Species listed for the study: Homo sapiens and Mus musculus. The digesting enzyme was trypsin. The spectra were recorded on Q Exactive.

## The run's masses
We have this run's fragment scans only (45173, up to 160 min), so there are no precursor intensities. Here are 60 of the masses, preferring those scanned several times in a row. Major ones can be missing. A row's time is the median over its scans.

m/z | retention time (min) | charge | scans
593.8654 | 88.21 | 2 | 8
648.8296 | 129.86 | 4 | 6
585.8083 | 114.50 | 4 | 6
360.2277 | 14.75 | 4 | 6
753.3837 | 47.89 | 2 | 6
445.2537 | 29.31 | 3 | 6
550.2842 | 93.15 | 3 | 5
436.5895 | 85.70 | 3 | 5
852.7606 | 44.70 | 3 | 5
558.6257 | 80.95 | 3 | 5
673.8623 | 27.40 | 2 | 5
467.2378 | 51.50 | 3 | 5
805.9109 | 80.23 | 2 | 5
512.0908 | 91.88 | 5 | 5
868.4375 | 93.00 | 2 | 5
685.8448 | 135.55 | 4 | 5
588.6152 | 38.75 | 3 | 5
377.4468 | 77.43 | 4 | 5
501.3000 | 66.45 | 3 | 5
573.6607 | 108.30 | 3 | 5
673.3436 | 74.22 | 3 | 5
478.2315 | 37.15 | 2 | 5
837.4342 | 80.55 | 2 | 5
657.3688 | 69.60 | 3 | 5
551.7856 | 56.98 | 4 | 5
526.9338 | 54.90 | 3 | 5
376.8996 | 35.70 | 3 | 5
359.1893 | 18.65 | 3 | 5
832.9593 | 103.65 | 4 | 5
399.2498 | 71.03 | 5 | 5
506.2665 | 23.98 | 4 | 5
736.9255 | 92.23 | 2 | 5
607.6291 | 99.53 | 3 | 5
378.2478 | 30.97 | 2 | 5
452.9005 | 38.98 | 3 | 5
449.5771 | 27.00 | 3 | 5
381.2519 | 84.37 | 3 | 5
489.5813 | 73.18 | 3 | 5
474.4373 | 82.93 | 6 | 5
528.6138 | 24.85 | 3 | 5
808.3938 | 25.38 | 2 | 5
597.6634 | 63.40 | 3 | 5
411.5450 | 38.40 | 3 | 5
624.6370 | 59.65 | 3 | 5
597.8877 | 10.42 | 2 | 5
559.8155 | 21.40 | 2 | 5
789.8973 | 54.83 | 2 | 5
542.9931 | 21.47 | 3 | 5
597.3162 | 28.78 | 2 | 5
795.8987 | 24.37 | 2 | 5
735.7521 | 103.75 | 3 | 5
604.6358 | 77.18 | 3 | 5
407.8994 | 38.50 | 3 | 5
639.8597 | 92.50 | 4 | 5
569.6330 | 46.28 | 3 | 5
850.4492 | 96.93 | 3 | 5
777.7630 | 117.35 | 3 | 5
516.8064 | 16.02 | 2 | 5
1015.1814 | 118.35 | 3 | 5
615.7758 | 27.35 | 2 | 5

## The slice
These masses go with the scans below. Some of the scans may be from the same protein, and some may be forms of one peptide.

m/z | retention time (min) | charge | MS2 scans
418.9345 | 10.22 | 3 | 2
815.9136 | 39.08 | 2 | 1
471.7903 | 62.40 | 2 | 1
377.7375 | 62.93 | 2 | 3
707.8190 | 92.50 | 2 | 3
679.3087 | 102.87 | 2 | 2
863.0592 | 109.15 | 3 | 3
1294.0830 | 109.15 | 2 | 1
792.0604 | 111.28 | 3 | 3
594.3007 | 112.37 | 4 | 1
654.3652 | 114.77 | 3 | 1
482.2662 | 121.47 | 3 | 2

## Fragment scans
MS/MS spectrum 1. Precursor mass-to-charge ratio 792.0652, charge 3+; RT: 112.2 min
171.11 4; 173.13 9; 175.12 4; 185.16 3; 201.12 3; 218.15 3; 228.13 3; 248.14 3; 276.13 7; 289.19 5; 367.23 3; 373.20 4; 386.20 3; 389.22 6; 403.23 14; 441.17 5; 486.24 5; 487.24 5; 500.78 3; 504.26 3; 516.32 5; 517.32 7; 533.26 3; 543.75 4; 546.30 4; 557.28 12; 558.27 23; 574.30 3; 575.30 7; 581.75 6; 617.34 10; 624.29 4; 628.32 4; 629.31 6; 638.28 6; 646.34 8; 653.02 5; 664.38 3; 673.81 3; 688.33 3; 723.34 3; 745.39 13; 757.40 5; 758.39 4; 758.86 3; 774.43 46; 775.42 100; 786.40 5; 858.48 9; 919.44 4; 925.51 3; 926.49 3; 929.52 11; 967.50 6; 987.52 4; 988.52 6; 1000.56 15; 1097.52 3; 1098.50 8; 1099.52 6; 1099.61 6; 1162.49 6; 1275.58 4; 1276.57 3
Possible sequences:
* STDHPKYSDMIVAAIQAEKNR | confident
Annotation:
171.11 4 ?; 173.13 9 ?; 175.12 4 y_1+; 185.16 3 ?; 201.12 3 ?; 218.15 3 ?; 228.13 3 ?; 248.14 3 ?; 276.13 7 ?; 289.19 5 ?; 367.23 3 ?; 373.20 4 y_6++; 386.20 3 ?; 389.22 6 internal-PKY; 403.23 14 ?; 441.17 5 b_4+; 486.24 5 ?; 487.24 5 ?; 500.78 3 y_9++; 504.26 3 ?; 516.32 5 ?; 517.32 7 ?; 533.26 3 ?; 543.75 4 ?; 546.30 4 y_4+; 557.28 12 ?; 558.27 23 ?; 574.30 3 ?; 575.30 7 ?; 581.75 6 b_10++; 617.34 10 y_5+; 624.29 4 ?; 628.32 4 ?; 629.31 6 ?; 638.28 6 b_11++; 646.34 8 ?; 653.02 5 ?; 664.38 3 ?; 673.81 3 ?; 688.33 3 ?; 723.34 3 b_13++; 745.39 13 y_6+; 757.40 5 ?; 758.39 4 ?; 758.86 3 b_14++; 774.43 46 ?; 775.42 100 ?; 786.40 5 precursor-NH3+++; 858.48 9 y_7+; 919.44 4 ?; 925.51 3 ?; 926.49 3 ?; 929.52 11 y_8+; 967.50 6 y_17++; 987.52 4 ?; 988.52 6 ?; 1000.56 15 y_9+; 1097.52 3 ?; 1098.50 8 ?; 1099.52 6 ?; 1099.61 6 y_10+; 1162.49 6 b_10+; 1275.58 4 b_11+; 1276.57 3 ?

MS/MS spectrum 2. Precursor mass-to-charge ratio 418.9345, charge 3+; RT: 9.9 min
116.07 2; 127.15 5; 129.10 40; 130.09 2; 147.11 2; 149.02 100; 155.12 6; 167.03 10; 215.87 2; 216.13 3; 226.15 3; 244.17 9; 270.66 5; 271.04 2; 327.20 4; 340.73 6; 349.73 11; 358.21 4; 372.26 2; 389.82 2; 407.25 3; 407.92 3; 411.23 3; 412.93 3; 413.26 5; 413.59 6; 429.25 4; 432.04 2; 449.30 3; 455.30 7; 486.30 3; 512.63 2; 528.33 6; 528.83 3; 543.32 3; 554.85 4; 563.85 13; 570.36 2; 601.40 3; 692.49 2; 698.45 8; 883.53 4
Possible sequences:
* KAASKAPTKKPK | confident
Annotation:
116.07 2 ?; 127.15 5 ?; 129.10 40 y_1-H2O+; 130.09 2 y_1-NH3+; 147.11 2 y_1+; 149.02 100 ?; 155.12 6 ?; 167.03 10 ?; 215.87 2 ?; 216.13 3 ?; 226.15 3 y_2-H2O+; 244.17 9 y_2+; 270.66 5 b_6-NH3++; 271.04 2 ?; 327.20 4 internal-PTK; 340.73 6 y_6-H2O++; 349.73 11 y_6++; 358.21 4 b_4+; 372.26 2 y_3+; 389.82 2 ?; 407.25 3 ?; 407.92 3 ?; 411.23 3 ?; 412.93 3 precursor-H2O+++; 413.26 5 precursor-NH3+++; 413.59 6 precursor-NH3+++ iso1; 429.25 4 ?; 432.04 2 ?; 449.30 3 y_8++; 455.30 7 internal-PTKK; 486.30 3 b_5+; 512.63 2 ?; 528.33 6 y_10++; 528.83 3 ?; 543.32 3 ?; 554.85 4 b_11++; 563.85 13 y_11++; 570.36 2 ?; 601.40 3 y_5+; 692.49 2 ?; 698.45 8 y_6+; 883.53 4 b_9+

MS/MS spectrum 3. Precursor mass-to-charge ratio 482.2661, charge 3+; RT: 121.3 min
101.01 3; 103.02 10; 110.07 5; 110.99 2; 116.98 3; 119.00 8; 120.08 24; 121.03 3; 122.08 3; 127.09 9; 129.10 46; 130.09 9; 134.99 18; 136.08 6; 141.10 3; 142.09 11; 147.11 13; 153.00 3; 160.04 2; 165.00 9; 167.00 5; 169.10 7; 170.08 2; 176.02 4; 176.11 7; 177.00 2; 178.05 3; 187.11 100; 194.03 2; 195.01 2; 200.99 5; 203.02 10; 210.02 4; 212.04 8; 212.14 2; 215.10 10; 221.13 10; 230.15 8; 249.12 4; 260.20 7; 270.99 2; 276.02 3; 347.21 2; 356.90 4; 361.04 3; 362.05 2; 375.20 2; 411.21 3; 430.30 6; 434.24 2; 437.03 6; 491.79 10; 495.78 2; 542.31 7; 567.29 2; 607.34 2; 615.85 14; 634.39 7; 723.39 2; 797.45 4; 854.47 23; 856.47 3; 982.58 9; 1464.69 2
Possible sequences:
* DVFTKGYGFGLIK | confident
Annotation:
101.01 3 ?; 103.02 10 ?; 110.07 5 ?; 110.99 2 ?; 116.98 3 ?; 119.00 8 ?; 120.08 24 F immonium; 121.03 3 ?; 122.08 3 ?; 127.09 9 ?; 129.10 46 y_1-H2O+; 130.09 9 y_1-NH3+; 134.99 18 ?; 136.08 6 Y immonium; 141.10 3 ?; 142.09 11 ?; 147.11 13 y_1+; 153.00 3 ?; 160.04 2 ?; 165.00 9 ?; 167.00 5 ?; 169.10 7 ?; 170.08 2 ?; 176.02 4 ?; 176.11 7 ?; 177.00 2 ?; 178.05 3 ?; 187.11 100 a_2+; 194.03 2 ?; 195.01 2 ?; 200.99 5 ?; 203.02 10 ?; 210.02 4 ?; 212.04 8 ?; 212.14 2 internal-TK-H2O; 215.10 10 b_2+; 221.13 10 internal-FT-CO; 230.15 8 internal-TK; 249.12 4 internal-FT; 260.20 7 y_2+; 270.99 2 ?; 276.02 3 ?; 347.21 2 ?; 356.90 4 ?; 361.04 3 ?; 362.05 2 ?; 375.20 2 internal-GFGL; 411.21 3 ?; 430.30 6 y_4+; 434.24 2 internal-FTKG; 437.03 6 ?; 491.79 10 y_9++; 495.78 2 ?; 542.31 7 y_10++; 567.29 2 ?; 607.34 2 y_11-NH3++; 615.85 14 y_11++; 634.39 7 y_6+; 723.39 2 ?; 797.45 4 y_7+; 854.47 23 y_8+; 856.47 3 ?; 982.58 9 y_9+; 1464.69 2 ?

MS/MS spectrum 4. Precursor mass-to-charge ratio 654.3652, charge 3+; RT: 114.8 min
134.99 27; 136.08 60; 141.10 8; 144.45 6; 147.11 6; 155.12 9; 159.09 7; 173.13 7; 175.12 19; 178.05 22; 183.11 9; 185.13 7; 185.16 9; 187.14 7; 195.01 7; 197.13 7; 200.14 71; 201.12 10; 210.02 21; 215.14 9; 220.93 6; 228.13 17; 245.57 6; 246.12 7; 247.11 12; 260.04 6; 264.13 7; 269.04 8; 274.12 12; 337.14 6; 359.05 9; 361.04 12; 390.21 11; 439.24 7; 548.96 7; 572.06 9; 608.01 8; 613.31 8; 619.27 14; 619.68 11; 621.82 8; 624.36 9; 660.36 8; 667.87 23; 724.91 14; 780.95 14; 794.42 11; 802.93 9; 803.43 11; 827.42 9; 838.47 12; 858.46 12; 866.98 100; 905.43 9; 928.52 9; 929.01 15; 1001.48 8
Possible sequences:
* NIGDLLSSSIDRTATLRK picked at isotope +1 | probable
Annotation:
134.99 27 ?; 136.08 60 ?; 141.10 8 ?; 144.45 6 ?; 147.11 6 y_1+; 155.12 9 ?; 159.09 7 ?; 173.13 7 ?; 175.12 19 ?; 178.05 22 ?; 183.11 9 ?; 185.13 7 ?; 185.16 9 ?; 187.14 7 ?; 195.01 7 ?; 197.13 7 ?; 200.14 71 a_2+; 201.12 10 ?; 210.02 21 ?; 215.14 9 ?; 220.93 6 ?; 228.13 17 b_2+; 245.57 6 ?; 246.12 7 ?; 247.11 12 ?; 260.04 6 ?; 264.13 7 ?; 269.04 8 ?; 274.12 12 ?; 337.14 6 ?; 359.05 9 ?; 361.04 12 ?; 390.21 11 ?; 439.24 7 ?; 548.96 7 ?; 572.06 9 ?; 608.01 8 ?; 613.31 8 ?; 619.27 14 ?; 619.68 11 ?; 621.82 8 ?; 624.36 9 y_11++; 660.36 8 ?; 667.87 23 y_12++; 724.91 14 ?; 780.95 14 y_14++; 794.42 11 ?; 802.93 9 ?; 803.43 11 ?; 827.42 9 ?; 838.47 12 y_15++; 858.46 12 y_16-NH3++; 866.98 100 y_16++; 905.43 9 ?; 928.52 9 ?; 929.01 15 ?; 1001.48 8 ?

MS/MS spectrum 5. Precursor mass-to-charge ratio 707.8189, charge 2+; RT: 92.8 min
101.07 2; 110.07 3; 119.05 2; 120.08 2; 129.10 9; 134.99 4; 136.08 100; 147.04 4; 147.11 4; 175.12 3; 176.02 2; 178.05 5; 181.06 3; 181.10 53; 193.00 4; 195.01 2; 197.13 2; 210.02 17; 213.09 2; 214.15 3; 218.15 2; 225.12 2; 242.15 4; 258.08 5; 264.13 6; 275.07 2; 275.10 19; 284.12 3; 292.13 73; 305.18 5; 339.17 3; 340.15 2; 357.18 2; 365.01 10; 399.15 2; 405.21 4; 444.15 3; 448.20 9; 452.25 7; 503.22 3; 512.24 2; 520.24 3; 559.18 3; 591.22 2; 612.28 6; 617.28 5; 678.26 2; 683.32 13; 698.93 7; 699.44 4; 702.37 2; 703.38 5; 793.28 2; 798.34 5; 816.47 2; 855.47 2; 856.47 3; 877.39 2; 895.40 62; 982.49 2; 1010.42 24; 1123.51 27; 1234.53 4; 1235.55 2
Possible sequences:
* YQIDPDAC(cam)FSAK | confident
Annotation:
101.07 2 Q immonium; 110.07 3 ?; 119.05 2 ?; 120.08 2 F immonium; 129.10 9 y_1-H2O+; 134.99 4 ?; 136.08 100 Y immonium; 147.04 4 ?; 147.11 4 y_1+; 175.12 3 ?; 176.02 2 ?; 178.05 5 ?; 181.06 3 ?; 181.10 53 ?; 193.00 4 ?; 195.01 2 ?; 197.13 2 ?; 210.02 17 ?; 213.09 2 internal-DP; 214.15 3 internal-QI-CO; 218.15 2 y_2+; 225.12 2 ?; 242.15 4 internal-QI; 258.08 5 ?; 264.13 6 a_2+; 275.07 2 ?; 275.10 19 b_2-NH3+; 284.12 3 internal-PDA; 292.13 73 b_2+; 305.18 5 y_3+; 339.17 3 ?; 340.15 2 ?; 357.18 2 internal-QID; 365.01 10 ?; 399.15 2 internal-DPDA; 405.21 4 b_3+; 444.15 3 internal-PDAC(cam); 448.20 9 y_8++; 452.25 7 y_4+; 503.22 3 b_4-NH3+; 512.24 2 ?; 520.24 3 b_4+; 559.18 3 ?; 591.22 2 internal-PDAC(cam)F; 612.28 6 y_5+; 617.28 5 ?; 678.26 2 ?; 683.32 13 y_6+; 698.93 7 ?; 699.44 4 ?; 702.37 2 ?; 703.38 5 ?; 793.28 2 ?; 798.34 5 y_7+; 816.47 2 ?; 855.47 2 ?; 856.47 3 ?; 877.39 2 y_8-H2O+; 895.40 62 y_8+; 982.49 2 ?; 1010.42 24 y_9+; 1123.51 27 y_10+; 1234.53 4 y_11-NH3+; 1235.55 2 ?

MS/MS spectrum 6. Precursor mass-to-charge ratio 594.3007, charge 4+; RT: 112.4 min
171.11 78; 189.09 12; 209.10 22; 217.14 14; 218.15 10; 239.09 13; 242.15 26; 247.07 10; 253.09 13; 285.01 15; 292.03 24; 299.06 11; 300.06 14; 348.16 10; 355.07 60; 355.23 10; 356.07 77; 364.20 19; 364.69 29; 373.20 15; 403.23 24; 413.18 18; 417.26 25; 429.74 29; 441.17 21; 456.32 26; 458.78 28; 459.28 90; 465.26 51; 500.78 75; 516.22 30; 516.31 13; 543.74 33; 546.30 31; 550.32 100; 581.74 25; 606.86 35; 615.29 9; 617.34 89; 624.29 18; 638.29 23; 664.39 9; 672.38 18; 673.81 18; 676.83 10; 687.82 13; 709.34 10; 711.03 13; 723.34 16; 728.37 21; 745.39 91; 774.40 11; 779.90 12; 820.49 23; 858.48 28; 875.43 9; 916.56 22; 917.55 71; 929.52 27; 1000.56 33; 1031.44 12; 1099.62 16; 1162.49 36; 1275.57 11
Same neutral mass as scan 1, at another charge and at about the same time. The peaks in common include scan 1's y_5+, y_6+, y_6++, y_7+, y_8+, y_9+, y_9++ and y_10+.
Possible sequences:
* STDHPKYSDMIVAAIQAEKNR | confident
Annotation:
171.11 78 internal-VA; 189.09 12 b_2+; 209.10 22 ?; 217.14 14 ?; 218.15 10 ?; 239.09 13 ?; 242.15 26 internal-IQ; 247.07 10 internal-DM; 253.09 13 internal-DH; 285.01 15 ?; 292.03 24 ?; 299.06 11 ?; 300.06 14 ?; 348.16 10 ?; 355.07 60 ?; 355.23 10 internal-IVAA; 356.07 77 ?; 364.20 19 y_6-H2O++; 364.69 29 y_6-NH3++; 373.20 15 y_6++; 403.23 24 ?; 413.18 18 a_4+; 417.26 25 y_3+; 429.74 29 y_7++; 441.17 21 b_4+; 456.32 26 ?; 458.78 28 ?; 459.28 90 ?; 465.26 51 y_8++; 500.78 75 y_9++; 516.22 30 b_9++; 516.31 13 ?; 543.74 33 ?; 546.30 31 y_4+; 550.32 100 y_10++; 581.74 25 b_10++; 606.86 35 y_11++; 615.29 9 ?; 617.34 89 y_5+; 624.29 18 ?; 638.29 23 b_11++; 664.39 9 ?; 672.38 18 y_12++; 673.81 18 ?; 676.83 10 ?; 687.82 13 b_12++; 709.34 10 ?; 711.03 13 ?; 723.34 16 b_13++; 728.37 21 y_6-NH3+; 745.39 91 y_6+; 774.40 11 ?; 779.90 12 ?; 820.49 23 ?; 858.48 28 y_7+; 875.43 9 ?; 916.56 22 ?; 917.55 71 ?; 929.52 27 y_8+; 1000.56 33 y_9+; 1031.44 12 b_9+; 1099.62 16 y_10+; 1162.49 36 b_10+; 1275.57 11 b_11+

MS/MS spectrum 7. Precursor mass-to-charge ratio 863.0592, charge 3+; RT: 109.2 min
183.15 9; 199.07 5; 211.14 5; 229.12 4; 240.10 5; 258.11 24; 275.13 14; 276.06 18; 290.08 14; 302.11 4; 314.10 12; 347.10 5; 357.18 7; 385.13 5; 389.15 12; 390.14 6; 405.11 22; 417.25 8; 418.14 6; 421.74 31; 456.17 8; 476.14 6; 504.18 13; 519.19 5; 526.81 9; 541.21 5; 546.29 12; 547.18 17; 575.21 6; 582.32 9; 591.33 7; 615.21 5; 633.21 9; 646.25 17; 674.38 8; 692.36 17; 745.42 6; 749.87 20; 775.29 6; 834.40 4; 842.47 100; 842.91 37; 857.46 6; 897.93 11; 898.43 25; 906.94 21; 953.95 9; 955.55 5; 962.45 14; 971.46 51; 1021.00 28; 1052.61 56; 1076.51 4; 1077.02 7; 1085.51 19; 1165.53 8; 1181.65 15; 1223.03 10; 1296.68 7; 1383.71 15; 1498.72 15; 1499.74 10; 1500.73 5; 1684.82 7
Possible sequences:
* AADC(cam)EVEQWDSDEPIPAKELER | confident
Annotation:
183.15 9 internal-PI-CO; 199.07 5 ?; 211.14 5 internal-PI; 229.12 4 internal-EV; 240.10 5 b_3-H2O+; 258.11 24 b_3+; 275.13 14 ?; 276.06 18 internal-DC(cam); 290.08 14 internal-C(cam)E; 302.11 4 internal-WD; 314.10 12 ?; 347.10 5 internal-ADC(cam); 357.18 7 internal-VEQ; 385.13 5 ?; 389.15 12 internal-C(cam)EV; 390.14 6 a_4+; 405.11 22 internal-DC(cam)E; 417.25 8 y_3+; 418.14 6 b_4+; 421.74 31 y_7++; 456.17 8 ?; 476.14 6 internal-ADC(cam)E; 504.18 13 internal-DC(cam)EV; 519.19 5 a_5+; 526.81 9 y_9++; 541.21 5 ?; 546.29 12 y_4+; 547.18 17 b_5+; 575.21 6 ?; 582.32 9 y_10-H2O++; 591.33 7 y_10++; 615.21 5 ?; 633.21 9 ?; 646.25 17 b_6+; 674.38 8 y_5+; 692.36 17 y_12++; 745.42 6 y_6+; 749.87 20 y_13++; 775.29 6 b_7+; 834.40 4 y_14-NH3++; 842.47 100 y_7+; 842.91 37 y_14++; 857.46 6 ?; 897.93 11 y_15-H2O++; 898.43 25 y_15-NH3++; 906.94 21 y_15++; 953.95 9 ?; 955.55 5 y_8+; 962.45 14 y_16-H2O++; 971.46 51 y_16++; 1021.00 28 y_17++; 1052.61 56 y_9+; 1076.51 4 y_18-H2O++; 1077.02 7 y_18-H2O++ iso1; 1085.51 19 y_18++; 1165.53 8 y_19++; 1181.65 15 y_10+; 1223.03 10 ?; 1296.68 7 y_11+; 1383.71 15 y_12+; 1498.72 15 y_13+; 1499.74 10 ?; 1500.73 5 ?; 1684.82 7 y_14+

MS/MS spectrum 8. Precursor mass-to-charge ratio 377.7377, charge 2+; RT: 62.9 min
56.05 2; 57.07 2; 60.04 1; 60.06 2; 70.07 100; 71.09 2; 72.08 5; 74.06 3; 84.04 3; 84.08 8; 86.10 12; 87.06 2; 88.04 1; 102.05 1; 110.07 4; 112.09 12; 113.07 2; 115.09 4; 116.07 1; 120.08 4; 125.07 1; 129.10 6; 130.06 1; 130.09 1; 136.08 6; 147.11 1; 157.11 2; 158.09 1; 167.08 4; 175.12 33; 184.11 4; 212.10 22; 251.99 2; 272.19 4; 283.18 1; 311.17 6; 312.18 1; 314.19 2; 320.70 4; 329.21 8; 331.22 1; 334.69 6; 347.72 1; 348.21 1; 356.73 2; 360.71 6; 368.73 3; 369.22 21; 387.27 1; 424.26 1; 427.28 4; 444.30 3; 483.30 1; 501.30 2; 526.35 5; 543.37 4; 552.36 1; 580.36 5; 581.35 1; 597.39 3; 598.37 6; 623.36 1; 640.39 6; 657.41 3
Possible sequences:
* PGGVIRR | probable
Annotation:
56.05 2 ?; 57.07 2 ?; 60.04 1 ?; 60.06 2 ?; 70.07 100 P immonium; 71.09 2 ?; 72.08 5 V immonium; 74.06 3 ?; 84.04 3 ?; 84.08 8 ?; 86.10 12 L/I immonium; 87.06 2 ?; 88.04 1 ?; 102.05 1 ?; 110.07 4 ?; 112.09 12 R-NH3 immonium; 113.07 2 ?; 115.09 4 ?; 116.07 1 ?; 120.08 4 ?; 125.07 1 ?; 129.10 6 ?; 130.06 1 ?; 130.09 1 ?; 136.08 6 ?; 147.11 1 ?; 157.11 2 y_1-H2O+; 158.09 1 y_1-NH3+; 167.08 4 ?; 175.12 33 y_1+; 184.11 4 a_3+; 212.10 22 b_3+; 251.99 2 ?; 272.19 4 y_4++; 283.18 1 a_4+; 311.17 6 b_4+; 312.18 1 ?; 314.19 2 y_2-NH3+; 320.70 4 y_6-NH3++; 329.21 8 y_6++; 331.22 1 y_2+; 334.69 6 ?; 347.72 1 ?; 348.21 1 ?; 356.73 2 ?; 360.71 6 ?; 368.73 3 precursor-H2O++; 369.22 21 precursor-NH3++; 387.27 1 ?; 424.26 1 b_5+; 427.28 4 y_3-NH3+; 444.30 3 y_3+; 483.30 1 ?; 501.30 2 ?; 526.35 5 y_4-NH3+; 543.37 4 y_4+; 552.36 1 ?; 580.36 5 b_6+; 581.35 1 ?; 597.39 3 ?; 598.37 6 ?; 623.36 1 ?; 640.39 6 y_6-NH3+; 657.41 3 y_6+

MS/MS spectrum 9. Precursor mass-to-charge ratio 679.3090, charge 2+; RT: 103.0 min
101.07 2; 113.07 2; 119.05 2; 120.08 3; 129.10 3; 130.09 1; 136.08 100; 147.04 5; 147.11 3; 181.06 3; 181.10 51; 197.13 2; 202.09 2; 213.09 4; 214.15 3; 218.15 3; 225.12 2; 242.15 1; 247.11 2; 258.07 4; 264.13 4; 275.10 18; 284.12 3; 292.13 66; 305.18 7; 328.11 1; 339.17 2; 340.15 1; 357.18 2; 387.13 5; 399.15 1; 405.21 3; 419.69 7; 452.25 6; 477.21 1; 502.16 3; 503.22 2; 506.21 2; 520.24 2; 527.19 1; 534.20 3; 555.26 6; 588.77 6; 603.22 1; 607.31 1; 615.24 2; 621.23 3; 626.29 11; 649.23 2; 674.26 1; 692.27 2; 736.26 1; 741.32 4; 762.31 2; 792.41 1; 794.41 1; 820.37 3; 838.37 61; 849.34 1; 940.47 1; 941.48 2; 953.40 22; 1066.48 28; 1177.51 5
Compared with scan 5, the neutral mass is about 57.02 Da lighter. The peaks in common include that scan's b_2+, b_3+, b_4+, y_1+, y_2+, y_3+ and y_4+. Moved by the same mass, divided by the ion's charge: that scan's y_5+ to 555.26, y_6+ to 626.29, y_7+ to 741.32, y_8+ to 838.37, y_8++ to 419.69.
Possible sequences:
* YQIDPDACFSAK | confident
Annotation:
101.07 2 Q immonium; 113.07 2 ?; 119.05 2 ?; 120.08 3 F immonium; 129.10 3 y_1-H2O+; 130.09 1 y_1-NH3+; 136.08 100 Y immonium; 147.04 5 ?; 147.11 3 y_1+; 181.06 3 ?; 181.10 51 ?; 197.13 2 ?; 202.09 2 ?; 213.09 4 internal-DP; 214.15 3 internal-QI-CO; 218.15 3 y_2+; 225.12 2 ?; 242.15 1 internal-QI; 247.11 2 ?; 258.07 4 ?; 264.13 4 a_2+; 275.10 18 b_2-NH3+; 284.12 3 internal-PDA; 292.13 66 b_2+; 305.18 7 y_3+; 328.11 1 internal-DPD; 339.17 2 ?; 340.15 1 ?; 357.18 2 internal-QID; 387.13 5 internal-PDAC; 399.15 1 internal-DPDA; 405.21 3 b_3+; 419.69 7 y_8++; 452.25 6 y_4+; 477.21 1 y_9++; 502.16 3 ?; 503.22 2 b_4-NH3+; 506.21 2 ?; 520.24 2 b_4+; 527.19 1 ?; 534.20 3 internal-PDACF; 555.26 6 y_5+; 588.77 6 y_11-H2O++; 603.22 1 ?; 607.31 1 ?; 615.24 2 ?; 621.23 3 internal-PDACFS; 626.29 11 y_6+; 649.23 2 ?; 674.26 1 ?; 692.27 2 ?; 736.26 1 ?; 741.32 4 y_7+; 762.31 2 ?; 792.41 1 ?; 794.41 1 ?; 820.37 3 y_8-H2O+; 838.37 61 y_8+; 849.34 1 ?; 940.47 1 ?; 941.48 2 ?; 953.40 22 y_9+; 1066.48 28 y_10+; 1177.51 5 y_11-NH3+

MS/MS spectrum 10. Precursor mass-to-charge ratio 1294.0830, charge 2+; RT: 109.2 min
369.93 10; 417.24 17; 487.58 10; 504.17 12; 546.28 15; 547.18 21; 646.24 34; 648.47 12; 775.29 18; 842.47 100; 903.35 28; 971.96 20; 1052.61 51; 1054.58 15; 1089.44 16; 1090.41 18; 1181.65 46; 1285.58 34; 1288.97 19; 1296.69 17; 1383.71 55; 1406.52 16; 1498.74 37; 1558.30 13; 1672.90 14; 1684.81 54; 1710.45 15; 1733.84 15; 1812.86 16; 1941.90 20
The same neutral mass as scan 7, in a different charge state and at about the same time. Recurring here: that scan's y_4+, y_7+, y_9+, y_10+, y_11+, y_12+, y_13+ and y_14+.
Possible sequences:
* AADC(cam)EVEQWDSDEPIPAKELER | confident
Annotation:
369.93 10 ?; 417.24 17 y_3+; 487.58 10 ?; 504.17 12 internal-DC(cam)EV; 546.28 15 y_4+; 547.18 21 b_5+; 646.24 34 b_6+; 648.47 12 ?; 775.29 18 b_7+; 842.47 100 y_7+; 903.35 28 b_8+; 971.96 20 ?; 1052.61 51 y_9+; 1054.58 15 ?; 1089.44 16 b_9+; 1090.41 18 ?; 1181.65 46 y_10+; 1285.58 34 precursor-NH3++; 1288.97 19 ?; 1296.69 17 y_11+; 1383.71 55 y_12+; 1406.52 16 b_12+; 1498.74 37 y_13+; 1558.30 13 ?; 1672.90 14 ?; 1684.81 54 y_14+; 1710.45 15 ?; 1733.84 15 ?; 1812.86 16 y_15+; 1941.90 20 y_16+

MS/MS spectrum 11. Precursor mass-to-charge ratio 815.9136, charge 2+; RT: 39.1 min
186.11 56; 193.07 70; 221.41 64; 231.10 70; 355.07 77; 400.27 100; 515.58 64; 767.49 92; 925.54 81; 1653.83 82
Possible sequences:
* (ac)-MTENSTSAPAAKPKR | possible
Annotation:
186.11 56 ?; 193.07 70 ?; 221.41 64 ?; 231.10 70 ?; 355.07 77 ?; 400.27 100 y_3+; 515.58 64 ?; 767.49 92 y_7+; 925.54 81 y_9+; 1653.83 82 ?

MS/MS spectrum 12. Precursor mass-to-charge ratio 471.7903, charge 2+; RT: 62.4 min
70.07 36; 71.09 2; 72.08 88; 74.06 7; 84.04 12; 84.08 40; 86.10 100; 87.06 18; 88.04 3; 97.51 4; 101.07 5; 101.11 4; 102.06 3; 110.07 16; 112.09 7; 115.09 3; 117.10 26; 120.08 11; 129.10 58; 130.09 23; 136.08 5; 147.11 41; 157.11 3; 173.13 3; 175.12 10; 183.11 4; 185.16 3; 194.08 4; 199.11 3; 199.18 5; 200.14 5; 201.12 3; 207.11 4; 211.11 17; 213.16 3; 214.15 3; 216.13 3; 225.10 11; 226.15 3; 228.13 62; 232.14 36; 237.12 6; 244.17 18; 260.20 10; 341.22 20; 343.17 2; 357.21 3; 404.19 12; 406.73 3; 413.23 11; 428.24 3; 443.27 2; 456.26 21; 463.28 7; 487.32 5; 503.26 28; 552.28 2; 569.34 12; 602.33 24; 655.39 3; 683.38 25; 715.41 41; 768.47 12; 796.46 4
Possible sequences: no peptide assigned
Seems to contain ions of: VQLVVGDGR, 2+, precursor 471.77. Ions: 175.12 is y_1+, 228.13 is b_2+, 232.14 is y_2+, 341.22 is b_3+, 404.19 is y_4+, 503.26 is y_5+, 602.33 is y_6+, 715.41 is y_7+

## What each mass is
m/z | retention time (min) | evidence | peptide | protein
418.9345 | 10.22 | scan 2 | KAASKAPTKKPK | H1-0
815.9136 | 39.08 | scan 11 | (ac)-MTENSTSAPAAKPKR (uncertain) | H1-0, if the peptide is right
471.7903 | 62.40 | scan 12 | no label | -
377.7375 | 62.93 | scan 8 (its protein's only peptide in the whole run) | PGGVIRR | Radx (rests on one peptide)
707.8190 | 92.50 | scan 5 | YQIDPDAC(cam)FSAK | VDAC1
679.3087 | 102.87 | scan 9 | YQIDPDACFSAK | VDAC1
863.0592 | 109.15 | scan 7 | AADC(cam)EVEQWDSDEPIPAKELER | GRHPR
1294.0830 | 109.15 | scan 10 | AADC(cam)EVEQWDSDEPIPAKELER | GRHPR
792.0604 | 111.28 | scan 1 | STDHPKYSDMIVAAIQAEKNR | H1-0
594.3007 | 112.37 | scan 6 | STDHPKYSDMIVAAIQAEKNR | H1-0
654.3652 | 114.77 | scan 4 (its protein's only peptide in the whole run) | NIGDLLSSSIDRTATLRK picked at isotope +1 | IKBIP (rests on one peptide)
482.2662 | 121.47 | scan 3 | DVFTKGYGFGLIK | VDAC1

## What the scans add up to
- Scans 1, 2 and 6: 2 peptides of Histone H1.0 (H1-0, P07305). These scans cover residues 22-42 and 128-139 of its 194 residues. Scan 11 may belong here too.
- Scans 3, 5 and 9: 2 peptides of Non-selective voltage-gated ion channel VDAC1 (VDAC1, P21796). These scans cover residues 16-28 and 225-236 of its 283 residues.